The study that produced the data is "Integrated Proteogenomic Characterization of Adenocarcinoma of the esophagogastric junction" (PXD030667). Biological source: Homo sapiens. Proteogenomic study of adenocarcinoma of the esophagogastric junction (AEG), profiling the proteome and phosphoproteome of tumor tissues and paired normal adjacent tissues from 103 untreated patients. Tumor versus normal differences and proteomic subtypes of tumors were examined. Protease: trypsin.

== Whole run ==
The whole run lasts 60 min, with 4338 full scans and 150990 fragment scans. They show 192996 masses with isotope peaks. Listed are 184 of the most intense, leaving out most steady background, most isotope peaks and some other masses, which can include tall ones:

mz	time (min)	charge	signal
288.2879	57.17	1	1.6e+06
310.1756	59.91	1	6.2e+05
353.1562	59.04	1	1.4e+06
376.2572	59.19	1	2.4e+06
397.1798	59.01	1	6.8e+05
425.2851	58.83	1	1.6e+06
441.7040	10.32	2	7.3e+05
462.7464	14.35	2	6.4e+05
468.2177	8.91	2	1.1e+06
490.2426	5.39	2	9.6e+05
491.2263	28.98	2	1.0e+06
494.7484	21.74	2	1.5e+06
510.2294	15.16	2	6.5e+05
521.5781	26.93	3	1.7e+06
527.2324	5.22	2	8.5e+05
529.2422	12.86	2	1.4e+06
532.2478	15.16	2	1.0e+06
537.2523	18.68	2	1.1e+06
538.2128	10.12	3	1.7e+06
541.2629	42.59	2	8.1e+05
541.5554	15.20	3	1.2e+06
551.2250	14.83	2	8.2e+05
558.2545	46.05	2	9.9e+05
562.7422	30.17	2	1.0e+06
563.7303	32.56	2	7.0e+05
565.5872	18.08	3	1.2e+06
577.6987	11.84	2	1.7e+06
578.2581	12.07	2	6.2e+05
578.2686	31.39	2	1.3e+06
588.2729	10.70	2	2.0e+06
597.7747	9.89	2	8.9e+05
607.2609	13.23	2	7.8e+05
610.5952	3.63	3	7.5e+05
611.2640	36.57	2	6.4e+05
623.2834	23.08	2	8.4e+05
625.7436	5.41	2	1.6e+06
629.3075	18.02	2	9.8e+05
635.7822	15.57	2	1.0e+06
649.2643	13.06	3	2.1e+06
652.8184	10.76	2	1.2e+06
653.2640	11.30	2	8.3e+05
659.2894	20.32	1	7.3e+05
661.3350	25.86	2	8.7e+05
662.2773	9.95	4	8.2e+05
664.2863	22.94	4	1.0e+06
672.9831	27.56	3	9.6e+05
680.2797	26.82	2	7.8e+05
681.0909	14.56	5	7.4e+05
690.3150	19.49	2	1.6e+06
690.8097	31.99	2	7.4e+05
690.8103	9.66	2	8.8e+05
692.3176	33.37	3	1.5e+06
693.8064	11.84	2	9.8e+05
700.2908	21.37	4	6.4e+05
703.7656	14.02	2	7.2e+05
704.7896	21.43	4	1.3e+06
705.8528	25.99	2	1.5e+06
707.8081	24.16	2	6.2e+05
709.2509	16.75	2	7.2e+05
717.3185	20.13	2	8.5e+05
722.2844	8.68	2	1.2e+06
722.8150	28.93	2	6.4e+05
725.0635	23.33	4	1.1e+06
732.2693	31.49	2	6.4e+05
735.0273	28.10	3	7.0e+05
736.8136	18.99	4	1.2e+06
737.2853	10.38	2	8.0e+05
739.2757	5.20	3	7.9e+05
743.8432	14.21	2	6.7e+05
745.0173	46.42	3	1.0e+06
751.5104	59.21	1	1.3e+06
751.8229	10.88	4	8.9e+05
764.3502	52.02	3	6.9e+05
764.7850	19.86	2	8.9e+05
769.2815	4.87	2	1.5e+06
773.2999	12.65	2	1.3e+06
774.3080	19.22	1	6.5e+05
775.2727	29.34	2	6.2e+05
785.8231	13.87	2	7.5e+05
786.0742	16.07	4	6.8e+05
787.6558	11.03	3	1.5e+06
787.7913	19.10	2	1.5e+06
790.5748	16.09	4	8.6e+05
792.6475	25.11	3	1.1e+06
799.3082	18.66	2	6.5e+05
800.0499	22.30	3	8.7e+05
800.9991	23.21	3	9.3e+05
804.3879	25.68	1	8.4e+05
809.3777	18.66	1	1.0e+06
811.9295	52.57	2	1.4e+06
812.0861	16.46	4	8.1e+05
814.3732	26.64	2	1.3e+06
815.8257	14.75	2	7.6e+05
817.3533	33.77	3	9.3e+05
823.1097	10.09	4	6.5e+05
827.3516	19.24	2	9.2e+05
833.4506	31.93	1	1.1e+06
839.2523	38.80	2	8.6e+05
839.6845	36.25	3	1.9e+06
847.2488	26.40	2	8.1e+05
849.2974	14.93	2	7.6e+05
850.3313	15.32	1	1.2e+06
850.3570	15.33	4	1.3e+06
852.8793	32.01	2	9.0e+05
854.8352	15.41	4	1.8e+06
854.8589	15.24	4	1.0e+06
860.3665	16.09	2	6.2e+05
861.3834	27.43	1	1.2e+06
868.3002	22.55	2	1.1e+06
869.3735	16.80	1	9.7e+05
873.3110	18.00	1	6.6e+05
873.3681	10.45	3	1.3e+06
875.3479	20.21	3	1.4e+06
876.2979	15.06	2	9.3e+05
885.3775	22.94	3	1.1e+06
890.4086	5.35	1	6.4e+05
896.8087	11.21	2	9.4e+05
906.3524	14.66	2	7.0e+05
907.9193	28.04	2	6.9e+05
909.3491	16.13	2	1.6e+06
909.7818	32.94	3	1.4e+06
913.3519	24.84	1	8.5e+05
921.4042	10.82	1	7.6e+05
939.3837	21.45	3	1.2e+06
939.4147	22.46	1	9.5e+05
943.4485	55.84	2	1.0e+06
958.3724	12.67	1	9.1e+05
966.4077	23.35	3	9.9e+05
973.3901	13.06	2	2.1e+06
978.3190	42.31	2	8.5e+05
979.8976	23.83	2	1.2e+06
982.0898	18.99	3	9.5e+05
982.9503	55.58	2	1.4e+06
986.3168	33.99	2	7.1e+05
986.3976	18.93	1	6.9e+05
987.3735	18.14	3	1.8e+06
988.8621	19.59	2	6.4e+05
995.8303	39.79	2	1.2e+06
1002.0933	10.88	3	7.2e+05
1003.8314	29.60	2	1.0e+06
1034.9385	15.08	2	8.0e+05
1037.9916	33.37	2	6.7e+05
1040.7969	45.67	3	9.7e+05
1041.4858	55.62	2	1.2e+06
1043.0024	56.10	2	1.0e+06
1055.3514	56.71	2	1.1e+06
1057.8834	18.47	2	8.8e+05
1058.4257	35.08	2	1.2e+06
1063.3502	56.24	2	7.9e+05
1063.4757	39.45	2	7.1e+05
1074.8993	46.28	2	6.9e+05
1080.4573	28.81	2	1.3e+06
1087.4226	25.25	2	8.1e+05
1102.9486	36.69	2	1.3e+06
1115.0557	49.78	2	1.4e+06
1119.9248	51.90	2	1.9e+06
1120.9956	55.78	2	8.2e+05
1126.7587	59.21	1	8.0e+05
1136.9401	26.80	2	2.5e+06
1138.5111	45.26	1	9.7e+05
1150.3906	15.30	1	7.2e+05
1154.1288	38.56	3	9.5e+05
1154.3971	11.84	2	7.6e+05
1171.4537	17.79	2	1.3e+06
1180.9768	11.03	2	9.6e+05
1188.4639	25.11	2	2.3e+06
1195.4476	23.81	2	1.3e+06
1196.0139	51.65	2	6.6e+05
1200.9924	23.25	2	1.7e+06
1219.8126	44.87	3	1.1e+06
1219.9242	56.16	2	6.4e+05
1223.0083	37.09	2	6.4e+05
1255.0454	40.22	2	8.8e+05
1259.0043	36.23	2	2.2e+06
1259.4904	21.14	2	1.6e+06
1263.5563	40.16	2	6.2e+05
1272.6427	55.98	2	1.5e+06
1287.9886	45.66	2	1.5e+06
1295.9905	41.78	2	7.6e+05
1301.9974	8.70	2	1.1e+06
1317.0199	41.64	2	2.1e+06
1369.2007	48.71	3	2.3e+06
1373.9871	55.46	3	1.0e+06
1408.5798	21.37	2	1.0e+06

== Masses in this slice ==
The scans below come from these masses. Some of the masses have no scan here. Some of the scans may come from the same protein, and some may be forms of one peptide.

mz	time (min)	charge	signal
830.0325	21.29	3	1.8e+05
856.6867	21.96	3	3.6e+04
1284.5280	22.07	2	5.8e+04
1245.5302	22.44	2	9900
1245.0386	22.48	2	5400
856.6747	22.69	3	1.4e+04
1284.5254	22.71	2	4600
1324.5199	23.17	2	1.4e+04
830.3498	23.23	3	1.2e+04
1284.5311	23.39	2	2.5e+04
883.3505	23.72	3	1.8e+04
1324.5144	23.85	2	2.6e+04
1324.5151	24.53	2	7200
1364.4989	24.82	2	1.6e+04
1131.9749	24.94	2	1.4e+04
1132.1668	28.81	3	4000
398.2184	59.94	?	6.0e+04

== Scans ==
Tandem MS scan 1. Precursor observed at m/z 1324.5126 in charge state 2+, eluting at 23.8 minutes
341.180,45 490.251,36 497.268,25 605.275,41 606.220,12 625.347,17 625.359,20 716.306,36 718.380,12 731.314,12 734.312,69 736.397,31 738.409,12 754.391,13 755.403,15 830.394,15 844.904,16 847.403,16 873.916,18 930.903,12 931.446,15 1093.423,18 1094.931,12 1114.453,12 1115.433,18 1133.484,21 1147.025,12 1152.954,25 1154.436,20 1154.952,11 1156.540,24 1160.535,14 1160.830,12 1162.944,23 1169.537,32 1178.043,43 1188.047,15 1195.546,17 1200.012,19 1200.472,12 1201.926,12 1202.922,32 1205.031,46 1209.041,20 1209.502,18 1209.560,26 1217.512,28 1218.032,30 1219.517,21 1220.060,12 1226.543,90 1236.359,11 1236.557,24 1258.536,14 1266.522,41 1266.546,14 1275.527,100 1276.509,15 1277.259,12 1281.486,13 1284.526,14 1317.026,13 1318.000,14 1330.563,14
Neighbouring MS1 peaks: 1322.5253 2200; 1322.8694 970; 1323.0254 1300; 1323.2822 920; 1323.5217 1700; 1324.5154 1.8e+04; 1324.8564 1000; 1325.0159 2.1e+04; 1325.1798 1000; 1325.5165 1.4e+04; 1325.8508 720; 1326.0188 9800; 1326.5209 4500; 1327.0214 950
Match: KPDGVKES[+79.9663]T[+79.9663]ESS[+79.9663]NTTIEDEDVK
Confidence: long shot
Close rivals: KPDGVKES[+79.9663]TES[+79.9663]S[+79.9663]NTTIEDEDVK - long shot; KPDGVKES[+79.9663]T[+79.9663]ES[+79.9663]SNTTIEDEDVK - long shot; KPDGVKES[+79.9663]T[+79.9663]ESSNT[+79.9663]TIEDEDVK - long shot
Positional isomers that this scan does not fully resolve.
From: Calcium/calmodulin-dependent protein kinase type II subunit delta (CAMK2D, Q13557), if the peptide is right
Peak assignments (best match): 341.180 (b_3), 490.251 (y_4), 497.268 (b_5), 605.275 (y_5), 625.359 (b_6), 716.306 (y_6-H2O), 734.312 (y_6), 736.397 (b_7-H2O), 830.394 (y_7-NH3), 847.403 (y_7), 1133.484 (b_10-H3PO4), 1152.954 (b_20-H3PO4^2+), 1154.436 (y_19^2+), 1162.944 (y_20-H3PO4^2+), 1201.926 (b_20^2+), 1202.922 (y_20-H2O^2+), 1275.527 (precursor-H3PO4^2+), 1330.563 (y_11)

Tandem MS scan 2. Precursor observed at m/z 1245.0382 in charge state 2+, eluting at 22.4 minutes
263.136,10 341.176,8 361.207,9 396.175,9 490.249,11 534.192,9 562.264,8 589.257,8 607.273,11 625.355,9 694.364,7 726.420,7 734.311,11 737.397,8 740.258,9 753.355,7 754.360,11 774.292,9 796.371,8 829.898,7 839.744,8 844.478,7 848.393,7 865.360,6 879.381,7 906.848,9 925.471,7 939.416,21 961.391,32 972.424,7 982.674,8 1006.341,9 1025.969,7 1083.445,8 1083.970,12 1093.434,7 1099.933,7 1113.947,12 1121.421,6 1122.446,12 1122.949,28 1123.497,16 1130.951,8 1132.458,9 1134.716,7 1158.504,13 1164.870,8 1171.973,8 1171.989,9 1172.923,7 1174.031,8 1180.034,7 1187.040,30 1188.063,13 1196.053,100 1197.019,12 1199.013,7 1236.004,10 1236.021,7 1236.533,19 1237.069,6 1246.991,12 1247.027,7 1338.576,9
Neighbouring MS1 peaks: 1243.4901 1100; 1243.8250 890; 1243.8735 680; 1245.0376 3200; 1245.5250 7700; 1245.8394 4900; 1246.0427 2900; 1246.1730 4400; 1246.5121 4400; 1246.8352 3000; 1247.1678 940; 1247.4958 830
Match: KPDGVKESTES[+79.9663]SN[+0.9840]TTIEDEDVK
Confidence: toss-up
Close rivals: -
From: Calcium/calmodulin-dependent protein kinase type II subunit delta (CAMK2D, Q13557), if the peptide is right
Peak assignments: 341.176 (b_3), 361.207 (y_3), 490.249 (y_4), 625.355 (b_6), 734.311 (y_6), 737.397 (b_7-NH3), 774.292 (y_13^2+), 925.471 (b_9-NH3), 1025.969 (y_19-H3PO4^2+), 1113.947 (b_20-NH3^2+), 1122.446 (b_20^2+), 1122.949 (b_20^2+ iso1), 1132.458 (y_20^2+), 1171.989 (b_21^2+), 1196.053 (precursor-H3PO4^2+), 1236.021 (precursor-H2O^2+), 1236.533 (precursor-NH3^2+)

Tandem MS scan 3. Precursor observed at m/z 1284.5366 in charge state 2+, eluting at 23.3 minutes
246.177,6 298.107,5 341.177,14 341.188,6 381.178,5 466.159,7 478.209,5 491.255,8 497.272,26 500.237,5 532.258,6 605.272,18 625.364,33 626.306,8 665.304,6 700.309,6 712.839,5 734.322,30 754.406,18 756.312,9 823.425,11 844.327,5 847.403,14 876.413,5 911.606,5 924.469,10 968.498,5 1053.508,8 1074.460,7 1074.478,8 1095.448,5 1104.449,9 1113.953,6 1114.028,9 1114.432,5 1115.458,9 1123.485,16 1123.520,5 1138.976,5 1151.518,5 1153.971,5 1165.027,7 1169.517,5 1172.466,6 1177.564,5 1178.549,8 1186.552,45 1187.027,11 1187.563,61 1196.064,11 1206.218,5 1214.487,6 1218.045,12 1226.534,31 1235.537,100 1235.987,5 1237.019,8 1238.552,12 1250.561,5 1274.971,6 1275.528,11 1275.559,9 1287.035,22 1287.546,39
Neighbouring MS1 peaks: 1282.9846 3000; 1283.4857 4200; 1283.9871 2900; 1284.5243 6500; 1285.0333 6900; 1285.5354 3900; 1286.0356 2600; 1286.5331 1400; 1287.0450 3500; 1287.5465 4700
Match: KPDGVKES[+79.9663]TES[+79.9663]SNTTIEDEDVK
Confidence: toss-up
Close rivals: KPDGVKEST[+79.9663]ES[+79.9663]SNTTIEDEDVK - long shot; KPDGVKES[+79.9663]TESS[+79.9663]NTTIEDEDVK - long shot
Positional isomers that this scan does not fully resolve.
From: Calcium/calmodulin-dependent protein kinase type II subunit delta (CAMK2D, Q13557), if the peptide is right
Peak assignments (best match): 246.177 (y_2), 341.177 (b_3), 381.178 (b_4-NH3), 497.272 (b_5), 605.272 (y_5), 625.364 (b_6), 734.322 (y_6), 754.406 (b_7), 823.425 (b_8-H3PO4), 847.403 (y_7), 924.469 (b_9-H3PO4), 1053.508 (b_10-H3PO4), 1095.448 (b_19-H2O^2+), 1104.449 (b_19^2+), 1114.432 (y_19^2+), 1151.518 (b_10), 1235.537 (precursor-H3PO4^2+), 1250.561 (y_11), 1275.528 (precursor-H2O^2+)

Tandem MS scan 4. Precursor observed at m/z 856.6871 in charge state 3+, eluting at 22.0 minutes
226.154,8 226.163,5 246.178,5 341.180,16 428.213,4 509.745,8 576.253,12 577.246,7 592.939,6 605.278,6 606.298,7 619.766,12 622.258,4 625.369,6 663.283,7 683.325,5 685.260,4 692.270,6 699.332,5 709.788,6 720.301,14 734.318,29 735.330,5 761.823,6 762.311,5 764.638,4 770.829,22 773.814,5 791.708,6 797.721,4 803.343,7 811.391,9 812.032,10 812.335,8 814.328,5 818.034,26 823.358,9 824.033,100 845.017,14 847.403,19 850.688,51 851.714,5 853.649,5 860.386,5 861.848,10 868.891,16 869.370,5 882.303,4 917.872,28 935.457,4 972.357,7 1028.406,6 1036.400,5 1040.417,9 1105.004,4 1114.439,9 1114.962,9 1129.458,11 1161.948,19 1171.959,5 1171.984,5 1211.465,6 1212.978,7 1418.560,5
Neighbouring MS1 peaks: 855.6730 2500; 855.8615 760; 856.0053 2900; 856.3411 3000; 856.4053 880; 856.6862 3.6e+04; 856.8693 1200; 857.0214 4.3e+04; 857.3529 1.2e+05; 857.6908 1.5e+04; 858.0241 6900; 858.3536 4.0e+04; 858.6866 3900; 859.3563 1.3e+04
Match: KPDGVKES[+79.9663]TESSNTT[+79.9663]IEDEDVK
Confidence: long shot
Close rivals: KPDGVKES[+79.9663]TESSNT[+79.9663]TIEDEDVK - long shot; KPDGVKEST[+79.9663]ESSNTT[+79.9663]IEDEDVK - long shot; KPDGVKEST[+79.9663]ESSNT[+79.9663]TIEDEDVK - long shot
Positional isomers that this scan does not fully resolve.
From: Calcium/calmodulin-dependent protein kinase type II subunit delta (CAMK2D, Q13557)
Peak assignments (best match): 226.154 (b_2), 246.178 (y_2), 341.180 (b_3), 576.253 (b_10^2+), 605.278 (y_5), 619.766 (b_11^2+), 622.258 (y_10^2+), 625.369 (b_6), 663.283 (b_12^2+), 720.301 (b_13^2+), 734.318 (y_6), 761.823 (b_14-H2O^2+), 762.311 (b_14-NH3^2+), 770.829 (b_14^2+), 773.814 (y_13^2+), 812.335 (b_15-H3PO4^2+), 824.033 (precursor-H3PO4^3+), 847.403 (y_7), 850.688 (precursor-H2O^3+), 868.891 (b_16-H3PO4^2+), 917.872 (b_16^2+), 972.357 (y_16^2+), 1028.406 (y_8), 1036.400 (y_17^2+), 1114.439 (y_19^2+), 1129.458 (y_9), 1161.948 (b_20^2+), 1171.959 (y_20^2+), 1211.465 (b_21^2+)

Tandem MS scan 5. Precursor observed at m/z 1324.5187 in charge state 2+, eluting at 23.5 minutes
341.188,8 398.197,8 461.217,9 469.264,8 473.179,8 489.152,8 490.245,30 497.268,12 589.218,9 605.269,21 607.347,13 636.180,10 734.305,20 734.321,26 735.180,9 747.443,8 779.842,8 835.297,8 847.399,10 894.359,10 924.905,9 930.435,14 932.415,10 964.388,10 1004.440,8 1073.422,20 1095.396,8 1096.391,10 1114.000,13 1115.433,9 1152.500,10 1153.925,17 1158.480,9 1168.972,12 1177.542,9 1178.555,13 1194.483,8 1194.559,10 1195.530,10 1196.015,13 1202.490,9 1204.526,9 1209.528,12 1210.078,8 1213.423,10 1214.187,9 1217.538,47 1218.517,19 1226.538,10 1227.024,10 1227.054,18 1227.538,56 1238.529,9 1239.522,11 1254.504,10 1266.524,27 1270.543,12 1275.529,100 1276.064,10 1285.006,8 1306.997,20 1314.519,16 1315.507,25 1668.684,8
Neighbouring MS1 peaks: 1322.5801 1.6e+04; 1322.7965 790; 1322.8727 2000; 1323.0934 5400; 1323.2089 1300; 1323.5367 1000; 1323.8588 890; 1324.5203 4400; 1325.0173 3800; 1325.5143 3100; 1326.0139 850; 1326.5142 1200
Match: KPDGVKES[+79.9663]TESS[+79.9663]NTT[+79.9663]IEDEDVK
Confidence: long shot
Close rivals: KPDGVKES[+79.9663]T[+79.9663]ESSNTT[+79.9663]IEDEDVK - long shot; KPDGVKESTES[+79.9663]S[+79.9663]NTT[+79.9663]IEDEDVK - long shot; KPDGVKEST[+79.9663]ESS[+79.9663]NTT[+79.9663]IEDEDVK - long shot
Positional isomers that this scan does not fully resolve.
From: Calcium/calmodulin-dependent protein kinase type II subunit delta (CAMK2D, Q13557), if the peptide is right
Peak assignments (best match): 341.188 (b_3), 398.197 (b_4), 490.245 (y_4), 497.268 (b_5), 605.269 (y_5), 607.347 (b_6-H2O), 734.321 (y_6), 847.399 (y_7), 930.435 (y_8-H3PO4), 1004.440 (b_9-H2O), 1202.490 (b_21-H3PO4^2+), 1238.529 (b_11), 1239.522 (b_11 iso1), 1275.529 (precursor-H3PO4^2+), 1315.507 (precursor-H2O^2+)

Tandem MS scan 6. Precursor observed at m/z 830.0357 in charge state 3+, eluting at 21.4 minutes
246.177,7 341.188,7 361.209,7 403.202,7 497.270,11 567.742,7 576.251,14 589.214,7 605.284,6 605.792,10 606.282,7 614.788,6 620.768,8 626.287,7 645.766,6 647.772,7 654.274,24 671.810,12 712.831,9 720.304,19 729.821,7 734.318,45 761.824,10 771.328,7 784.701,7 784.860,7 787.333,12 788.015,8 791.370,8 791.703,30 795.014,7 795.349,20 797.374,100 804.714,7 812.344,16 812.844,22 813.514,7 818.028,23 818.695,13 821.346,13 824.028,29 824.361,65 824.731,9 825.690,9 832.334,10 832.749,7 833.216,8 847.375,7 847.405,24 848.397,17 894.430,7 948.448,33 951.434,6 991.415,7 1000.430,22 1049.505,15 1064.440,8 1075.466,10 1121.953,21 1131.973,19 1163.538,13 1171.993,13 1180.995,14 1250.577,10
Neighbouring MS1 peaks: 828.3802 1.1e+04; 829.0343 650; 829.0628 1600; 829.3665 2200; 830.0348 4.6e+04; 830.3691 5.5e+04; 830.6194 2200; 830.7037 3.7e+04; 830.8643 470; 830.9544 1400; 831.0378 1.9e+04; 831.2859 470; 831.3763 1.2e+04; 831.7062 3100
Match: KPDGVKES[+79.9663]TESSNTTIEDEDVK
Confidence: toss-up
Close rivals: KPDGVKEST[+79.9663]ESSNTTIEDEDVK - long shot; KPDGVKESTES[+79.9663]SNTTIEDEDVK - long shot
Positional isomers that this scan does not fully resolve.
From: Calcium/calmodulin-dependent protein kinase type II subunit delta (CAMK2D, Q13557)
Peak assignments (best match): 246.177 (y_2), 341.188 (b_3), 361.209 (y_3), 497.270 (b_5), 567.742 (b_10-NH3^2+), 576.251 (b_10^2+), 605.284 (y_5), 654.274 (b_12-H2O^2+), 720.304 (b_13^2+), 734.318 (y_6), 761.824 (b_14-H2O^2+), 787.333 (y_21^3+), 797.374 (precursor-H3PO4^3+), 812.344 (b_15-H2O^2+), 812.844 (b_15-NH3^2+), 821.346 (b_15^2+), 824.028 (precursor-H2O^3+), 824.361 (precursor-NH3^3+), 847.405 (y_7), 948.448 (y_8), 991.415 (b_18-NH3^2+), 1049.505 (y_9), 1064.440 (b_19^2+), 1121.953 (b_20^2+), 1131.973 (y_20^2+), 1163.538 (y_10), 1171.993 (y_21-NH3^2+), 1250.577 (y_11)

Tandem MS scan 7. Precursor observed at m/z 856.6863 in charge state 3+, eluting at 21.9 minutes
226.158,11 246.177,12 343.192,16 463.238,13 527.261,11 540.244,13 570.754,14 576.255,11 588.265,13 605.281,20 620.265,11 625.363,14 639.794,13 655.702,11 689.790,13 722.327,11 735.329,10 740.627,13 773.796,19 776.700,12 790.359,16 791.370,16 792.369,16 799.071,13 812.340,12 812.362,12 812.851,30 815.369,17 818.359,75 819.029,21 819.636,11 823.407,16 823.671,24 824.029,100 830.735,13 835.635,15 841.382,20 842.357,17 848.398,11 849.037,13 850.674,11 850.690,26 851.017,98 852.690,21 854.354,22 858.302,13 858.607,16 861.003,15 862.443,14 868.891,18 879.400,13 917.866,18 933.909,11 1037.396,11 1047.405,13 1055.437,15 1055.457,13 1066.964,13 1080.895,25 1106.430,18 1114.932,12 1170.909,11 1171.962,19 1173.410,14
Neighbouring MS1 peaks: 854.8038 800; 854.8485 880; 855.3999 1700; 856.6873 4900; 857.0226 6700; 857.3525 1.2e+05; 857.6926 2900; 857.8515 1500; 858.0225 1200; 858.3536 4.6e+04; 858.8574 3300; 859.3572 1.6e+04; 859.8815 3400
Match: KPDGVKES[+79.9663]TES[+79.9663]SNTTIEDEDVK
Confidence: long shot
Close rivals: KPDGVKES[+79.9663]TESS[+79.9663]NTTIEDEDVK - long shot; KPDGVKES[+79.9663]TESSNT[+79.9663]TIEDEDVK - long shot; KPDGVKES[+79.9663]TESSNTT[+79.9663]IEDEDVK - long shot
Positional isomers that this scan does not fully resolve.
From: Calcium/calmodulin-dependent protein kinase type II subunit delta (CAMK2D, Q13557), if the peptide is right
Peak assignments (best match): 226.158 (b_2), 246.177 (y_2), 343.192 (y_3-H2O), 527.261 (b_10-H3PO4^2+), 576.255 (b_10^2+), 605.281 (y_5), 625.363 (b_6), 773.796 (y_13^2+), 812.340 (b_15-H3PO4^2+), 824.029 (precursor-H3PO4^3+), 850.690 (precursor-H2O^3+), 851.017 (precursor-NH3^3+), 868.891 (b_16-H3PO4^2+), 917.866 (b_16^2+), 1055.437 (b_19-H3PO4^2+), 1171.962 (y_20^2+)

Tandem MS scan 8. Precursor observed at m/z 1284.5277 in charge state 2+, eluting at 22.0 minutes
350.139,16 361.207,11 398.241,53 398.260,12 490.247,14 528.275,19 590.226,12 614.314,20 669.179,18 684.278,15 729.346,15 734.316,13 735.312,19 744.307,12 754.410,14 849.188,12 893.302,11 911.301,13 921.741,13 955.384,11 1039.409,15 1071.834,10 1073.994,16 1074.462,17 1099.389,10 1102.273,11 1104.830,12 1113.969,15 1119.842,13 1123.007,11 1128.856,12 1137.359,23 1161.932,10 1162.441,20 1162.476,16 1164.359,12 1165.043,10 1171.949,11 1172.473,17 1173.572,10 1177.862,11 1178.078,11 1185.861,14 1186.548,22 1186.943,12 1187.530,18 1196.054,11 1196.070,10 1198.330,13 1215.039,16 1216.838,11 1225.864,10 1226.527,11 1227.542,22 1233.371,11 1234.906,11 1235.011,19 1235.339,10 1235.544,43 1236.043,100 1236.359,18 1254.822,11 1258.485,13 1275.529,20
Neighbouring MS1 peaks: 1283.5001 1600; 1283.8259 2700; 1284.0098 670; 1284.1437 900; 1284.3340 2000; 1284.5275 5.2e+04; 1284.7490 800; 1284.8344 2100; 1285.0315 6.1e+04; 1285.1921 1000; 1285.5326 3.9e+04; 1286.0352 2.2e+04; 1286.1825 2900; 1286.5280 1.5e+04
Match: KPDGVKESTES[+79.9663]S[+79.9663]NTTIEDEDVK
Confidence: long shot
Close rivals: KPDGVKES[+79.9663]TES[+79.9663]SNTTIEDEDVK - long shot; KPDGVKES[+79.9663]TESS[+79.9663]NTTIEDEDVK - long shot; KPDGVKEST[+79.9663]ESS[+79.9663]NTTIEDEDVK - long shot
Positional isomers that this scan does not fully resolve.
From: Calcium/calmodulin-dependent protein kinase type II subunit delta (CAMK2D, Q13557), if the peptide is right
Peak assignments (best match): 361.207 (y_3), 490.247 (y_4), 734.316 (y_6), 754.410 (b_7), 1161.932 (b_20^2+), 1162.441 (b_20^2+ iso1), 1162.476 (b_21-H3PO4^2+), 1171.949 (y_20^2+), 1235.544 (precursor-H3PO4^2+), 1236.043 (precursor-H3PO4^2+ iso1), 1275.529 (precursor-H2O^2+)

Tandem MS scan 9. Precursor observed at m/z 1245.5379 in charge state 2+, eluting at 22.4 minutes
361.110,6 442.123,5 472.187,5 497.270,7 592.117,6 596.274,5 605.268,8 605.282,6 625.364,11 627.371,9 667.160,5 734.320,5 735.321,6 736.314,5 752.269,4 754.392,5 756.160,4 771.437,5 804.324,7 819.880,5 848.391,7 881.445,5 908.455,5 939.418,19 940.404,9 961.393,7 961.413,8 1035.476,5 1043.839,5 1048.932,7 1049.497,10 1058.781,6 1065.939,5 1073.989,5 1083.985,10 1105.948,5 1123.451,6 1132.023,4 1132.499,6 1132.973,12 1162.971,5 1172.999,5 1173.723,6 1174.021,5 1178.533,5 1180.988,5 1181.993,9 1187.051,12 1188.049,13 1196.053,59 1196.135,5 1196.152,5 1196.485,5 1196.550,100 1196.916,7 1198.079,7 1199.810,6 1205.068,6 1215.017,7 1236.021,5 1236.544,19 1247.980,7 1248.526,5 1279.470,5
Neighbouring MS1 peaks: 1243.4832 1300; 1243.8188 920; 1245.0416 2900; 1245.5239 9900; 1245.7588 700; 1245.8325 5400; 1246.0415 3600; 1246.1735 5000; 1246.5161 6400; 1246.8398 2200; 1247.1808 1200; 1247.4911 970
Match: KPDGVKEST[+79.9663]ESSN[+0.9840]TTIEDEDVK via the M+1 peak
Confidence: toss-up
Close rivals: KPDGVKES[+79.9663]TESSNTTIEDEDVK via the M+2 peak - long shot; KPDGVKESTES[+79.9663]SNTTIEDEDVK via the M+2 peak - long shot; KPDGVKESTESS[+79.9663]NTTIEDEDVK via the M+2 peak - long shot
From: Calcium/calmodulin-dependent protein kinase type II subunit delta (CAMK2D, Q13557), if the peptide is right
Peak assignments (best match): 497.270 (b_5), 605.282 (y_5), 625.364 (b_6), 734.320 (y_6), 735.321 (y_6 iso1), 1049.497 (y_9), 1065.939 (y_19-H2O^2+), 1123.451 (y_20-H2O^2+), 1132.023 (y_21-H3PO4^2+), 1162.971 (b_21-H2O^2+), 1180.988 (y_21^2+), 1196.053 (precursor-H3PO4^2+), 1236.021 (precursor-H2O^2+), 1236.544 (precursor-NH3^2+)

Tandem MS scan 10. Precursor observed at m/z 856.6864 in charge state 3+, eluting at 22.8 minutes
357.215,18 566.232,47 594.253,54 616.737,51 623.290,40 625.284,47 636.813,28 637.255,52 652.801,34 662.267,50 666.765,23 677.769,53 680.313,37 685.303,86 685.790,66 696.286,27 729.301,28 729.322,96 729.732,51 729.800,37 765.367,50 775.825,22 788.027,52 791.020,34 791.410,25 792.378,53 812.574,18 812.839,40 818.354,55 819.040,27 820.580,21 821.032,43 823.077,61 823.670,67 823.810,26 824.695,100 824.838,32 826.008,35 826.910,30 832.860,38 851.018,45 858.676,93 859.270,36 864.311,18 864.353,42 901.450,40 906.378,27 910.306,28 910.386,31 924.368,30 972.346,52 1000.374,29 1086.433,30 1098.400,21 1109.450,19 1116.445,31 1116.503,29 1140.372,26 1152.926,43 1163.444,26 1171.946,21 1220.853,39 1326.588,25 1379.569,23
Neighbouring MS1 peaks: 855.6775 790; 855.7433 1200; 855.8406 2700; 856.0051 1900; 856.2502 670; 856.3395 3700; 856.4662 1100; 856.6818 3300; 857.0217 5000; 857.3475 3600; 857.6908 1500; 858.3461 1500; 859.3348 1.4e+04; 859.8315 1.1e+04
Match: KPDGVKESTESSNT[+79.9663]T[+79.9663]IEDEDVK
Confidence: long shot
Close rivals: YSENISRQTSETADNDNASSFTM - long shot; KPDGVKESTESS[+79.9663]NTT[+79.9663]IEDEDVK - long shot; KPDGVKESTES[+79.9663]SNTT[+79.9663]IEDEDVK - long shot
From: Calcium/calmodulin-dependent protein kinase type II subunit delta (CAMK2D, Q13557), if the peptide is right
Peak assignments (best match): 623.290 (b_12^2+), 680.313 (b_13^2+), 851.018 (precursor-NH3^3+), 864.311 (y_14^2+), 972.346 (y_16^2+), 1152.926 (b_20-H2O^2+), 1163.444 (y_20-NH3^2+), 1171.946 (y_20^2+)

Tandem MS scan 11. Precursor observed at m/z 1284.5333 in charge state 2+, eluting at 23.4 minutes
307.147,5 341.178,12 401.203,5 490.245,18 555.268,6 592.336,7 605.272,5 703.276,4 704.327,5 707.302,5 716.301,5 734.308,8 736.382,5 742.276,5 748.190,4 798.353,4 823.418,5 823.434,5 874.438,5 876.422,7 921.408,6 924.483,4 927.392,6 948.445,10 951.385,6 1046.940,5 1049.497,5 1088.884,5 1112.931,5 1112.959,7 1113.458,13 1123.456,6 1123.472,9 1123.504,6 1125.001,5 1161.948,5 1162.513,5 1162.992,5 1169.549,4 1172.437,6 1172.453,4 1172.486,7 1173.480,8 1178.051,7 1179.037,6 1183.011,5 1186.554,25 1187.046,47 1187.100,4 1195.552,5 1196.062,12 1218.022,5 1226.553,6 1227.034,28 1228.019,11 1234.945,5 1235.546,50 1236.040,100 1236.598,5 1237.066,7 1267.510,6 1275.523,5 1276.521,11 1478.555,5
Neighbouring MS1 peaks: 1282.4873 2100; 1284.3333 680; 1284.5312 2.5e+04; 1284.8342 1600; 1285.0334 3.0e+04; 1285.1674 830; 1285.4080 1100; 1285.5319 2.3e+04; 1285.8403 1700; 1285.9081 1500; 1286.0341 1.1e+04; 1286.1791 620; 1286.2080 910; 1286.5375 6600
Match: KPDGVKES[+79.9663]TES[+79.9663]SNTTIEDEDVK
Confidence: long shot
Close rivals: KPDGVKES[+79.9663]TESS[+79.9663]NTTIEDEDVK - long shot; KPDGVKES[+79.9663]T[+79.9663]ESSNTTIEDEDVK - long shot; KPDGVKESTES[+79.9663]S[+79.9663]NTTIEDEDVK - long shot
Positional isomers that this scan does not fully resolve.
From: Calcium/calmodulin-dependent protein kinase type II subunit delta (CAMK2D, Q13557), if the peptide is right
Peak assignments (best match): 341.178 (b_3), 490.245 (y_4), 605.272 (y_5), 703.276 (b_12^2+), 716.301 (y_6-H2O), 734.308 (y_6), 736.382 (b_7-H2O), 823.434 (b_8-H3PO4), 921.408 (b_8), 924.483 (b_9-H3PO4), 948.445 (y_8), 1049.497 (y_9), 1112.959 (b_20-H3PO4^2+), 1113.458 (b_20-H3PO4^2+ iso1), 1161.948 (b_20^2+), 1162.513 (b_21-H3PO4^2+), 1235.546 (precursor-H3PO4^2+), 1236.040 (precursor-H3PO4^2+ iso1), 1275.523 (precursor-H2O^2+)

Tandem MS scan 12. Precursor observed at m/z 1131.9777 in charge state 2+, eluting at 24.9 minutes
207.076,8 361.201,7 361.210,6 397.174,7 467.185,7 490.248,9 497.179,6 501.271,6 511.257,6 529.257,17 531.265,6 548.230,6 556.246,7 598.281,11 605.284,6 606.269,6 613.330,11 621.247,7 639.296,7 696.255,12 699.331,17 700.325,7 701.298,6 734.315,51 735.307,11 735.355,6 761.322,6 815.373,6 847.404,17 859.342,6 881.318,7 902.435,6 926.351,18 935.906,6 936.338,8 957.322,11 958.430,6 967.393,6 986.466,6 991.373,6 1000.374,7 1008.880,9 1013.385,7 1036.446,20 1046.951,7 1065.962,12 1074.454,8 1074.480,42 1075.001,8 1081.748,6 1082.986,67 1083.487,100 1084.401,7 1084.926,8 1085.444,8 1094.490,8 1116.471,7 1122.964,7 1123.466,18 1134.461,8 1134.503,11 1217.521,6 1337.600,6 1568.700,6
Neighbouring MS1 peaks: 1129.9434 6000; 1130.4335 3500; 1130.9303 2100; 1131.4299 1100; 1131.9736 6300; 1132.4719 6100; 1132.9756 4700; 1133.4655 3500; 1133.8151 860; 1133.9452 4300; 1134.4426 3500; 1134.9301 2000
Match: DGVKES[+79.9663]TESSNTTIEDEDVK
Confidence: near certain
Close rivals: -
From: Calcium/calmodulin-dependent protein kinase type II subunit delta (CAMK2D, Q13557)
Peak assignments: 361.210 (y_3), 490.248 (y_4), 511.257 (b_5-H2O), 529.257 (b_5), 598.281 (b_6-H3PO4), 605.284 (y_5), 696.255 (b_6), 699.331 (b_7-H3PO4), 734.315 (y_6), 847.404 (y_7), 859.342 (y_15-NH3^2+), 926.351 (b_8), 1000.374 (b_18-H2O^2+), 1013.385 (b_9), 1065.962 (y_19-NH3^2+), 1074.454 (y_19^2+), 1082.986 (precursor-H3PO4^2+), 1083.487 (precursor-H3PO4^2+ iso1), 1116.471 (b_11-H3PO4), 1122.964 (precursor-H2O^2+), 1123.466 (precursor-NH3^2+), 1217.521 (b_12-H3PO4), 1337.600 (y_12)

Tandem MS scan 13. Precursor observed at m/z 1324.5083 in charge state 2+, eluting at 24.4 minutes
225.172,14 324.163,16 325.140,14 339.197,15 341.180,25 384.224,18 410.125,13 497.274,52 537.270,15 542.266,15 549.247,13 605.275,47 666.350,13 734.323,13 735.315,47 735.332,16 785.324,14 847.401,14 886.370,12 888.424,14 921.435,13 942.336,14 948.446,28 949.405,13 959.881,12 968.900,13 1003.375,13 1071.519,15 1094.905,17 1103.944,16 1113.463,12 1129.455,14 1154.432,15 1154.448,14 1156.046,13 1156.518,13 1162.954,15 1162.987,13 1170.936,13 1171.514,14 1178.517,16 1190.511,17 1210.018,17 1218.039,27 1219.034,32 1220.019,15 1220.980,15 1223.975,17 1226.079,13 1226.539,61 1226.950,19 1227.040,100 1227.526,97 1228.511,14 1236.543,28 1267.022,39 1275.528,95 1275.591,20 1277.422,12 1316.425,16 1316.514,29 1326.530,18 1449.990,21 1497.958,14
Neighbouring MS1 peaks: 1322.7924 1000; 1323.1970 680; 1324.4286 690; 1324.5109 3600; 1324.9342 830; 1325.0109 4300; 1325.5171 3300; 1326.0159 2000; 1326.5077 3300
Match: KPDGVKESTES[+79.9663]S[+79.9663]NT[+79.9663]TIEDEDVK
Confidence: long shot
Close rivals: KPDGVKES[+79.9663]TES[+79.9663]S[+79.9663]NTTIEDEDVK - long shot; KPDGVKES[+79.9663]TES[+79.9663]SNT[+79.9663]TIEDEDVK - long shot; KPDGVKES[+79.9663]T[+79.9663]ESS[+79.9663]NTTIEDEDVK - long shot
Positional isomers that this scan does not fully resolve.
From: Calcium/calmodulin-dependent protein kinase type II subunit delta (CAMK2D, Q13557), if the peptide is right
Peak assignments (best match): 341.180 (b_3), 497.274 (b_5), 605.275 (y_5), 734.323 (y_6), 847.401 (y_7), 948.446 (y_8), 1071.519 (b_10), 1129.455 (y_9), 1154.432 (y_19^2+), 1162.954 (y_20-H3PO4^2+), 1275.528 (precursor-H3PO4^2+)

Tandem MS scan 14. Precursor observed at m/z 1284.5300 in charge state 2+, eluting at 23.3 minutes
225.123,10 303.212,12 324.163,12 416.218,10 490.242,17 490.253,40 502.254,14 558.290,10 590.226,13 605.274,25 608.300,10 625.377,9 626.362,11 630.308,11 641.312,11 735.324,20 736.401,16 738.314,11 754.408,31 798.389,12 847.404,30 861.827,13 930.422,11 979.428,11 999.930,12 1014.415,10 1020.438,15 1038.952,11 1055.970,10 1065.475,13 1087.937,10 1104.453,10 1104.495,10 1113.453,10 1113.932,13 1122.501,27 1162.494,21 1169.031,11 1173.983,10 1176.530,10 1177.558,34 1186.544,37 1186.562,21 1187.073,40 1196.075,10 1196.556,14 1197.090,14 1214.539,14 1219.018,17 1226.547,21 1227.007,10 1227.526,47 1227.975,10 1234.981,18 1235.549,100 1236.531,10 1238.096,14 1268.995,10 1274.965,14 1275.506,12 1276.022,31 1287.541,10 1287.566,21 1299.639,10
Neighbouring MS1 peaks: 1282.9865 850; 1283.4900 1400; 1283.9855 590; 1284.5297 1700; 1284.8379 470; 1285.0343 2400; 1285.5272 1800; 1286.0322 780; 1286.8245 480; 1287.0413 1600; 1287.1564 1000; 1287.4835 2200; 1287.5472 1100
Match: KPDGVKESTES[+79.9663]S[+79.9663]NTTIEDEDVK
Confidence: long shot
Close rivals: KPDGVKES[+79.9663]TES[+79.9663]SNTTIEDEDVK - long shot; KPDGVKES[+79.9663]TESS[+79.9663]NTTIEDEDVK - long shot; KPDGVKESTES[+79.9663]SNTT[+79.9663]IEDEDVK - long shot
Positional isomers that this scan does not fully resolve.
From: Calcium/calmodulin-dependent protein kinase type II subunit delta (CAMK2D, Q13557), if the peptide is right
Peak assignments (best match): 490.253 (y_4), 605.274 (y_5), 625.377 (b_6), 736.401 (b_7-H2O), 754.408 (b_7), 847.404 (y_7), 1065.475 (y_19-H3PO4^2+), 1104.453 (b_19^2+), 1162.494 (b_21-H3PO4^2+), 1235.549 (precursor-H3PO4^2+), 1275.506 (precursor-H2O^2+), 1276.022 (precursor-NH3^2+)

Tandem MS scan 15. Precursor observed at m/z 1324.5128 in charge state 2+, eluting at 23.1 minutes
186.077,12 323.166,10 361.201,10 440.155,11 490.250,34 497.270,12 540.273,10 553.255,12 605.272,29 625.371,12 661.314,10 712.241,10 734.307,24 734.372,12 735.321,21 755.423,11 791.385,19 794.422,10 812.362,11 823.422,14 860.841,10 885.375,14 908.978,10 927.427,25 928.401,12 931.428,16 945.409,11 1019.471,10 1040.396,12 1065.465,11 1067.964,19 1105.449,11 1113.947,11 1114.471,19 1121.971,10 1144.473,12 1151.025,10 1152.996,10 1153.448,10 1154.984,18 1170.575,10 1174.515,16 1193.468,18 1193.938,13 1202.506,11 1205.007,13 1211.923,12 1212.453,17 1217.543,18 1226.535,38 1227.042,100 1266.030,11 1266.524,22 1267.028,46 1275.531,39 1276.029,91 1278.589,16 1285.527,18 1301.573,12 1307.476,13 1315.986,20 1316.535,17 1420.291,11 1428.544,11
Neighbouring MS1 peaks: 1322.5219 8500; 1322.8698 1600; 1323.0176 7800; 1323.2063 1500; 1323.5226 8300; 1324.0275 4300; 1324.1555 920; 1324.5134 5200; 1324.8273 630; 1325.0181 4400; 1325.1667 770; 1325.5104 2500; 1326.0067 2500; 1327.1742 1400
Match: KPDGVKES[+79.9663]TES[+79.9663]S[+79.9663]NTTIEDEDVK
Confidence: long shot
Close rivals: KPDGVKES[+79.9663]T[+79.9663]ESS[+79.9663]NTTIEDEDVK - long shot; KPDGVKES[+79.9663]TESS[+79.9663]NTT[+79.9663]IEDEDVK - long shot; KPDGVKES[+79.9663]TESS[+79.9663]NT[+79.9663]TIEDEDVK - long shot
Positional isomers that this scan does not fully resolve.
From: Calcium/calmodulin-dependent protein kinase type II subunit delta (CAMK2D, Q13557), if the peptide is right
Peak assignments (best match): 323.166 (b_3-H2O), 361.201 (y_3), 490.250 (y_4), 497.270 (b_5), 605.272 (y_5), 625.371 (b_6), 734.307 (y_6), 823.422 (b_8-H3PO4), 931.428 (y_8-NH3), 1105.449 (y_19-H3PO4^2+), 1211.923 (y_20^2+), 1275.531 (precursor-H3PO4^2+), 1276.029 (precursor-H3PO4^2+ iso1), 1315.986 (precursor-NH3^2+)

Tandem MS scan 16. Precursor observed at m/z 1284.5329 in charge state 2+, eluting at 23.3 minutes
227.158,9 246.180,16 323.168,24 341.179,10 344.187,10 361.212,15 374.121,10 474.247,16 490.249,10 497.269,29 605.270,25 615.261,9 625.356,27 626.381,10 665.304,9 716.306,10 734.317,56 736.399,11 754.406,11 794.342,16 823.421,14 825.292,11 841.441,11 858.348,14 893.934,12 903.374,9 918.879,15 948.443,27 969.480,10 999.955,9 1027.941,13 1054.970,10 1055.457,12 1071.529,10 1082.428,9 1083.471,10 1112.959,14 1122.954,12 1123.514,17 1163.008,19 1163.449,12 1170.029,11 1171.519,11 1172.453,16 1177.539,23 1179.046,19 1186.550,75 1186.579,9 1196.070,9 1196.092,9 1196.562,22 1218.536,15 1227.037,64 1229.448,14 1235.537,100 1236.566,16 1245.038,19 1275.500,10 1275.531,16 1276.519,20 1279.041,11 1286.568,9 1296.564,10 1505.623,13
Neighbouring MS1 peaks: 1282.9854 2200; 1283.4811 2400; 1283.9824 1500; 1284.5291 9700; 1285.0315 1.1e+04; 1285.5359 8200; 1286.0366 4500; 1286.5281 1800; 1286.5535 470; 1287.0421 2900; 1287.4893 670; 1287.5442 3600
Match: KPDGVKESTES[+79.9663]S[+79.9663]NTTIEDEDVK
Confidence: toss-up
Close rivals: KPDGVKESTESS[+79.9663]NT[+79.9663]TIEDEDVK - long shot; KPDGVKESTES[+79.9663]SNT[+79.9663]TIEDEDVK - long shot
Positional isomers that this scan does not fully resolve.
From: Calcium/calmodulin-dependent protein kinase type II subunit delta (CAMK2D, Q13557)
Peak assignments (best match): 246.180 (y_2), 323.168 (b_3-H2O), 341.179 (b_3), 344.187 (y_3-NH3), 361.212 (y_3), 374.121 (int EDE), 490.249 (y_4), 497.269 (b_5), 605.270 (y_5), 625.356 (b_6), 716.306 (y_6-H2O), 734.317 (y_6), 736.399 (b_7-H2O), 754.406 (b_7), 823.421 (b_8-H2O), 841.441 (b_8), 948.443 (y_8), 1055.457 (b_19-H3PO4^2+), 1071.529 (b_10), 1112.959 (b_20-H3PO4^2+), 1122.954 (y_20-H3PO4^2+), 1163.449 (y_20-NH3^2+), 1171.519 (y_21-H3PO4^2+), 1235.537 (precursor-H3PO4^2+), 1275.531 (precursor-H2O^2+)

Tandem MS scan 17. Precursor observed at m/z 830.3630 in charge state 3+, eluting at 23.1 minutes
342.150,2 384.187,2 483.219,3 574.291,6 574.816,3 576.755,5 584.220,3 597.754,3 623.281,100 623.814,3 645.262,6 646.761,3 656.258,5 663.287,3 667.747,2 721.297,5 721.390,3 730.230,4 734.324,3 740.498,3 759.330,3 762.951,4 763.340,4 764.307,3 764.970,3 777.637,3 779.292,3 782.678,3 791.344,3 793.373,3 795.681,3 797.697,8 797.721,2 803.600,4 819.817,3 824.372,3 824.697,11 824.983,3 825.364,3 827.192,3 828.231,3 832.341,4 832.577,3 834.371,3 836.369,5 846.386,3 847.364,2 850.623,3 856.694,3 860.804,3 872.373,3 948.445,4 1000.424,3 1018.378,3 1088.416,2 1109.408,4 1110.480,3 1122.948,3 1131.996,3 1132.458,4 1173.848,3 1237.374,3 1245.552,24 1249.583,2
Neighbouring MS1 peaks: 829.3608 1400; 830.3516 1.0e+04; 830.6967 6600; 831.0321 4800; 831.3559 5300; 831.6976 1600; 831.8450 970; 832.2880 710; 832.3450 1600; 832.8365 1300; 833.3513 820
Match: KPDGVKESTES[+79.9663]SN[+0.9840]TTIEDEDVK
Confidence: long shot
Close rivals: KPDGVKESTESS[+79.9663]NTTIEDEDVK via the M+1 peak - long shot; KPDGVKESTES[+79.9663]SNTTIEDEDVK via the M+1 peak - long shot
From: Calcium/calmodulin-dependent protein kinase type II subunit delta (CAMK2D, Q13557), if the peptide is right
Peak assignments (best match): 663.287 (b_12^2+), 734.324 (y_6), 797.697 (precursor-H3PO4^3+), 824.372 (precursor-H2O^3+), 824.697 (precursor-NH3^3+), 948.445 (y_8), 1000.424 (b_18^2+), 1131.996 (y_21-H3PO4^2+), 1132.458 (y_20^2+)

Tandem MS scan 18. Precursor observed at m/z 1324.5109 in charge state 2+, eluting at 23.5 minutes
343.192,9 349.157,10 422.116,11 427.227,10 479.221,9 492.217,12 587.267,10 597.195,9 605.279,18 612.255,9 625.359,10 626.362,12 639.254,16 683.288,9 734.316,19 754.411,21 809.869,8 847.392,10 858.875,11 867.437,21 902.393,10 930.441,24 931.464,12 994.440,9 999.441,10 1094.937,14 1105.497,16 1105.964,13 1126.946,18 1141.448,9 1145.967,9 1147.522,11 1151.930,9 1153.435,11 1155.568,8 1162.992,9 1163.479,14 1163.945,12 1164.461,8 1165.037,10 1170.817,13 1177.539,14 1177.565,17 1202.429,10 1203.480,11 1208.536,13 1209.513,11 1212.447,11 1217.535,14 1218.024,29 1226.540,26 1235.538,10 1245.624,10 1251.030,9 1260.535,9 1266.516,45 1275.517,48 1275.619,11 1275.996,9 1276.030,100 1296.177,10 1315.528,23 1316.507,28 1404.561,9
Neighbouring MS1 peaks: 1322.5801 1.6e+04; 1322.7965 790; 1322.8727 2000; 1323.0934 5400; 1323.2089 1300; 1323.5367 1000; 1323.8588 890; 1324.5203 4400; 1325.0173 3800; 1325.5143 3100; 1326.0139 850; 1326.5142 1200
Match: KPDGVKESTES[+79.9663]S[+79.9663]NTT[+79.9663]IEDEDVK
Confidence: long shot
Close rivals: KPDGVKES[+79.9663]TESS[+79.9663]NTT[+79.9663]IEDEDVK - long shot; KPDGVKES[+79.9663]TES[+79.9663]SNTT[+79.9663]IEDEDVK - long shot; KPDGVKES[+79.9663]TES[+79.9663]S[+79.9663]NTTIEDEDVK - long shot
Positional isomers that this scan does not fully resolve.
From: Calcium/calmodulin-dependent protein kinase type II subunit delta (CAMK2D, Q13557), if the peptide is right
Peak assignments (best match): 343.192 (y_3-H2O), 587.267 (y_5-H2O), 605.279 (y_5), 625.359 (b_6), 734.316 (y_6), 754.411 (b_7), 847.392 (y_7), 930.441 (y_8-H3PO4), 1275.517 (precursor-H3PO4^2+), 1276.030 (precursor-H3PO4^2+ iso1), 1315.528 (precursor-H2O^2+)

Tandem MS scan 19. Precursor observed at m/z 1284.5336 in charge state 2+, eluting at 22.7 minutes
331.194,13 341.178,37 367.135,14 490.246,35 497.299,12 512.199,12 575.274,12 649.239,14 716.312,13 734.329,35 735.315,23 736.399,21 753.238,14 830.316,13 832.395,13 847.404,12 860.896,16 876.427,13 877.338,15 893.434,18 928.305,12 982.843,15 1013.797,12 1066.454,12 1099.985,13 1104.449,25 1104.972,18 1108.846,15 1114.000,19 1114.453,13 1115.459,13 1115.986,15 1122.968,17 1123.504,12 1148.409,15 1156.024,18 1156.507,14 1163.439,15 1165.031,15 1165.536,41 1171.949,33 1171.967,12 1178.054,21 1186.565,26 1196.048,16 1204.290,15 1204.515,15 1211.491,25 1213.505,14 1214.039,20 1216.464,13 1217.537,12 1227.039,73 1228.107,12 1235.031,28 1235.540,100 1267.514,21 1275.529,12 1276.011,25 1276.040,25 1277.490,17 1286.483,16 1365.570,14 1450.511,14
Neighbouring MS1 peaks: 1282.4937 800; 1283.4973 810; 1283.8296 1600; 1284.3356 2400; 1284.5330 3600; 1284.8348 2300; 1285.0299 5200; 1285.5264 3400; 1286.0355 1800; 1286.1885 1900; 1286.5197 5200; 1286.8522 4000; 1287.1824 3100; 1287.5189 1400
Match: KPDGVKESTES[+79.9663]S[+79.9663]NTTIEDEDVK
Confidence: long shot
Close rivals: KPDGVKES[+79.9663]TES[+79.9663]SNTTIEDEDVK - long shot; KPDGVKES[+79.9663]TESS[+79.9663]NTTIEDEDVK - long shot; KPDGVKEST[+79.9663]ES[+79.9663]SNTTIEDEDVK - long shot
Positional isomers that this scan does not fully resolve.
From: Calcium/calmodulin-dependent protein kinase type II subunit delta (CAMK2D, Q13557), if the peptide is right
Peak assignments (best match): 341.178 (b_3), 490.246 (y_4), 716.312 (y_6-H2O), 734.329 (y_6), 736.399 (b_7-H2O), 847.404 (y_7), 1104.449 (b_19^2+), 1114.453 (y_19^2+), 1122.968 (y_20-H3PO4^2+), 1163.439 (y_20-NH3^2+), 1171.967 (y_20^2+), 1211.491 (b_21^2+), 1235.540 (precursor-H3PO4^2+), 1275.529 (precursor-H2O^2+), 1276.011 (precursor-NH3^2+), 1276.040 (precursor-H2O^2+ iso1)

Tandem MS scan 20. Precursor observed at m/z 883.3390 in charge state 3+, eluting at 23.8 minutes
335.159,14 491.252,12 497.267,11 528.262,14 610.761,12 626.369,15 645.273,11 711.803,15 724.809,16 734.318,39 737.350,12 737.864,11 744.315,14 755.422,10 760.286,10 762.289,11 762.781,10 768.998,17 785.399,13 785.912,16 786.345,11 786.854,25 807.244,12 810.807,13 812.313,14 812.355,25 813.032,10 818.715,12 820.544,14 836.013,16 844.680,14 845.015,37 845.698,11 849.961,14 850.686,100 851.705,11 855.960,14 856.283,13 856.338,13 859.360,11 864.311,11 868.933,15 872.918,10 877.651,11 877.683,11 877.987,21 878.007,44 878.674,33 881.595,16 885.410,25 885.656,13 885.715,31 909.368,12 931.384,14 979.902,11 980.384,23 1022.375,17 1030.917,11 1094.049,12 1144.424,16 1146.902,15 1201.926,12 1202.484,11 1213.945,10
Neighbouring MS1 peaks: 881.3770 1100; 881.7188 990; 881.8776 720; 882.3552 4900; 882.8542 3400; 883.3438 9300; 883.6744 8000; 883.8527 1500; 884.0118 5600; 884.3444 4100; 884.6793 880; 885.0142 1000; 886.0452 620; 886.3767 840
Match: KPDGVKES[+79.9663]TES[+79.9663]SNTT[+79.9663]IEDEDVK
Confidence: toss-up
Close rivals: KPDGVKES[+79.9663]TES[+79.9663]SNT[+79.9663]TIEDEDVK - long shot; KPDGVKEST[+79.9663]ES[+79.9663]SNTT[+79.9663]IEDEDVK - long shot; KPDGVKES[+79.9663]T[+79.9663]ESSNTT[+79.9663]IEDEDVK - long shot
Positional isomers that this scan does not fully resolve.
From: Calcium/calmodulin-dependent protein kinase type II subunit delta (CAMK2D, Q13557), if the peptide is right
Peak assignments (best match): 497.267 (b_5), 610.761 (b_11-H3PO4^2+), 734.318 (y_6), 760.286 (b_13^2+), 810.807 (b_14^2+), 850.686 (precursor-H3PO4^3+), 864.311 (y_14^2+), 1022.375 (b_17^2+), 1030.917 (b_18-H3PO4^2+), 1144.424 (b_19^2+), 1201.926 (b_20^2+), 1202.484 (b_21-H3PO4^2+)

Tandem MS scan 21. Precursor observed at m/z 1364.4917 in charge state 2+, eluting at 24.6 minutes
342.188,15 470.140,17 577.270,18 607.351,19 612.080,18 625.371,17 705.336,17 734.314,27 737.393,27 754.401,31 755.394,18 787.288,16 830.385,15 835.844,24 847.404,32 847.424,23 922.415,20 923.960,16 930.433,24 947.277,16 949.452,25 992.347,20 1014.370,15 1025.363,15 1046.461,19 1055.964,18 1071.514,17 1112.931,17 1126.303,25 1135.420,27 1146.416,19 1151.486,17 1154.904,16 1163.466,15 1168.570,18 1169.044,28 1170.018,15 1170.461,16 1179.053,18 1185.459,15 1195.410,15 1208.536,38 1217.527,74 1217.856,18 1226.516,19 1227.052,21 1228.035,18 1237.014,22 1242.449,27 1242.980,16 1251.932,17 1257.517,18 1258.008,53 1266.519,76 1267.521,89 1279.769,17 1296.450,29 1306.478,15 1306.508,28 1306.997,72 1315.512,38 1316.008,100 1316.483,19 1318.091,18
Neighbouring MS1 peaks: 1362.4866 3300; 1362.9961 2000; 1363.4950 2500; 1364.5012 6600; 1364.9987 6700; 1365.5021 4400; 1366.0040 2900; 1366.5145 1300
Match: KPDGVKES[+79.9663]TES[+79.9663]S[+79.9663]NTT[+79.9663]IEDEDVK
Confidence: long shot
Close rivals: KPDGVKESTES[+79.9663]S[+79.9663]NT[+79.9663]T[+79.9663]IEDEDVK - long shot; KPDGVKES[+79.9663]TESS[+79.9663]NT[+79.9663]T[+79.9663]IEDEDVK - long shot; KPDGVKES[+79.9663]TES[+79.9663]SNT[+79.9663]T[+79.9663]IEDEDVK - long shot
Positional isomers that this scan does not fully resolve.
From: Calcium/calmodulin-dependent protein kinase type II subunit delta (CAMK2D, Q13557), if the peptide is right
Peak assignments (best match): 607.351 (b_6-H2O), 625.371 (b_6), 734.314 (y_6), 737.393 (b_7-NH3), 754.401 (b_7), 830.385 (y_7-NH3), 847.404 (y_7), 930.433 (y_8-H3PO4), 1135.420 (b_19-H3PO4^2+), 1151.486 (b_10), 1242.449 (b_21-H3PO4^2+), 1251.932 (y_20^2+), 1315.512 (precursor-H3PO4^2+), 1316.008 (precursor-H3PO4^2+ iso1)

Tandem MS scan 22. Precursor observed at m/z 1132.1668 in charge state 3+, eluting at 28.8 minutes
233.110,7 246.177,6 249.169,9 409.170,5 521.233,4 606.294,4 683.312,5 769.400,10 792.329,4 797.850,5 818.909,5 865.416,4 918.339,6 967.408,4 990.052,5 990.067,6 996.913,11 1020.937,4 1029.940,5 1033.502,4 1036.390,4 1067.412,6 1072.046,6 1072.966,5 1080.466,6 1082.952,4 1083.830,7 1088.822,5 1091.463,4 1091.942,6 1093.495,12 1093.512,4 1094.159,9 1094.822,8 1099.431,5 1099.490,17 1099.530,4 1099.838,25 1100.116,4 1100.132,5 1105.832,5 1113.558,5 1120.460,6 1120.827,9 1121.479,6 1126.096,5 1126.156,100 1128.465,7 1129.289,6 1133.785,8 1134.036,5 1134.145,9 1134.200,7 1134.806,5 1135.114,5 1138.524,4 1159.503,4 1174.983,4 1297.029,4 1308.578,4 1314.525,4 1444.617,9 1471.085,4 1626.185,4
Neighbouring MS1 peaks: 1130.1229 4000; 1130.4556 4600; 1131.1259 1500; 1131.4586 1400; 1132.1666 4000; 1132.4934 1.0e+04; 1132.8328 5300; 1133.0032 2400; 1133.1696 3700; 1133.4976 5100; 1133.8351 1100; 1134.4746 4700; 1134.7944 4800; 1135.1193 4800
Match: EPQT[+79.9663]TVIHNPDGNKESTESSNTTIEDEDVK
Confidence: long shot
Close rivals: EPQTT[+79.9663]VIHNPDGNKESTESSNTTIEDEDVK - long shot; EPQTTVIHNPDGNKES[+79.9663]TESSNTTIEDEDVK - long shot; EPQTTVIHNPDGNKESTES[+79.9663]SNTTIEDEDVK - long shot
Positional isomers that this scan does not fully resolve.
From: a variant or close relative of Calcium/calmodulin-dependent protein kinase type II subunit delta (CAMK2D, Q13557), if the peptide is right
Peak assignments (best match): 246.177 (y_2), 797.850 (b_14-NH3^2+), 865.416 (b_16-H3PO4^2+), 1020.937 (b_18-NH3^2+), 1072.966 (b_19^2+), 1099.490 (y_20^2+), 1126.156 (precursor-H2O^3+), 1444.617 (b_26-NH3^2+)

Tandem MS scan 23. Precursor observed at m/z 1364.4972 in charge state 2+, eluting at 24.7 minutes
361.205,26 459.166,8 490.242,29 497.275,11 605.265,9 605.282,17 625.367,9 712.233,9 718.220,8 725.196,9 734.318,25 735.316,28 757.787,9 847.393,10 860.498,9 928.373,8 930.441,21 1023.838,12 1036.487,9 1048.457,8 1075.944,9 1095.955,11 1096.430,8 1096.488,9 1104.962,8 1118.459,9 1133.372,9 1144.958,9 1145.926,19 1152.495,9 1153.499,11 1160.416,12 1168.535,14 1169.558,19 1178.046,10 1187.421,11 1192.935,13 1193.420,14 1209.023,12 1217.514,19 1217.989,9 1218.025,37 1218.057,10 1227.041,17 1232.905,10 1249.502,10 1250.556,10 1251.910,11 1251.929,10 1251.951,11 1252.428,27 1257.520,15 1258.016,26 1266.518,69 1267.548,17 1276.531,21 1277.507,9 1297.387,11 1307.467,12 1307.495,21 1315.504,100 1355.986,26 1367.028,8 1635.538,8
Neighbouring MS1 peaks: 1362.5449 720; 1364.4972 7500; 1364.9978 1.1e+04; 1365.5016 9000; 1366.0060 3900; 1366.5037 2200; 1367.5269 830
Match: KPDGVKES[+79.9663]TES[+79.9663]S[+79.9663]NTT[+79.9663]IEDEDVK
Confidence: long shot
Close rivals: KPDGVKES[+79.9663]T[+79.9663]ESS[+79.9663]NTT[+79.9663]IEDEDVK - long shot; KPDGVKEST[+79.9663]ES[+79.9663]S[+79.9663]NTT[+79.9663]IEDEDVK - long shot; KPDGVKESTES[+79.9663]S[+79.9663]NT[+79.9663]T[+79.9663]IEDEDVK - long shot
Positional isomers that this scan does not fully resolve.
From: Calcium/calmodulin-dependent protein kinase type II subunit delta (CAMK2D, Q13557), if the peptide is right
Peak assignments (best match): 361.205 (y_3), 490.242 (y_4), 497.275 (b_5), 605.282 (y_5), 625.367 (b_6), 734.318 (y_6), 847.393 (y_7), 930.441 (y_8-H3PO4), 1192.935 (b_20-H3PO4^2+), 1232.905 (b_20-H2O^2+), 1251.929 (y_20^2+), 1252.428 (y_20^2+ iso1), 1315.504 (precursor-H3PO4^2+), 1355.986 (precursor-NH3^2+)

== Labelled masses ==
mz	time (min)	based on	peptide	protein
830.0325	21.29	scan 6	KPDGVKES[+79.9663]TESSNTTIEDEDVK (site uncertain)	CAMK2D
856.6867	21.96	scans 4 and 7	KPDGVKES[+79.9663]TESSNTT[+79.9663]IEDEDVK (site uncertain)	CAMK2D
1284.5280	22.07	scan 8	KPDGVKESTES[+79.9663]S[+79.9663]NTTIEDEDVK (only a guess)	CAMK2D, if the peptide is right
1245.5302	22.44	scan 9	KPDGVKEST[+79.9663]ESSN[+0.9840]TTIEDEDVK via the M+1 peak (only a guess)	CAMK2D, if the peptide is right
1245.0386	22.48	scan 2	KPDGVKESTES[+79.9663]SN[+0.9840]TTIEDEDVK (uncertain)	CAMK2D, if the peptide is right
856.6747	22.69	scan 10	KPDGVKESTESSNT[+79.9663]T[+79.9663]IEDEDVK (only a guess)	CAMK2D, if the peptide is right
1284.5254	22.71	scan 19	KPDGVKESTES[+79.9663]S[+79.9663]NTTIEDEDVK (only a guess)	CAMK2D, if the peptide is right
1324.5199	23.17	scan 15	KPDGVKES[+79.9663]TES[+79.9663]S[+79.9663]NTTIEDEDVK (only a guess)	CAMK2D, if the peptide is right
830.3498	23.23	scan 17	KPDGVKESTES[+79.9663]SN[+0.9840]TTIEDEDVK (only a guess)	CAMK2D, if the peptide is right
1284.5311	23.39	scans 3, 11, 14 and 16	KPDGVKES[+79.9663]TES[+79.9663]SNTTIEDEDVK (uncertain)	CAMK2D, if the peptide is right
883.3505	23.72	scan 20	KPDGVKES[+79.9663]TES[+79.9663]SNTT[+79.9663]IEDEDVK (only a guess)	CAMK2D, if the peptide is right
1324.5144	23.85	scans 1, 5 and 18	KPDGVKES[+79.9663]T[+79.9663]ESS[+79.9663]NTTIEDEDVK (only a guess)	CAMK2D, if the peptide is right
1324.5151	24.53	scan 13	KPDGVKESTES[+79.9663]S[+79.9663]NT[+79.9663]TIEDEDVK (only a guess)	CAMK2D, if the peptide is right
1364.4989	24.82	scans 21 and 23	KPDGVKES[+79.9663]TES[+79.9663]S[+79.9663]NTT[+79.9663]IEDEDVK (only a guess)	CAMK2D, if the peptide is right
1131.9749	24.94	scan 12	DGVKES[+79.9663]TESSNTTIEDEDVK	CAMK2D
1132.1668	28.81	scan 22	EPQT[+79.9663]TVIHNPDGNKESTESSNTTIEDEDVK (only a guess)	a variant or close relative of CAMK2D, if the peptide is right
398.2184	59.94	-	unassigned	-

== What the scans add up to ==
- Scans 4, 6, 12 and 16: 2 peptides of Calcium/calmodulin-dependent protein kinase type II subunit delta (CAMK2D, Q13557). These scans cover residues 323-344 of its 499 residues. Scans 1, 2, 3, 5, 7, 8, 9, 10, 11, 13, 14, 15, 17, 18, 19, 20, 21, 22 and 23 may belong here too.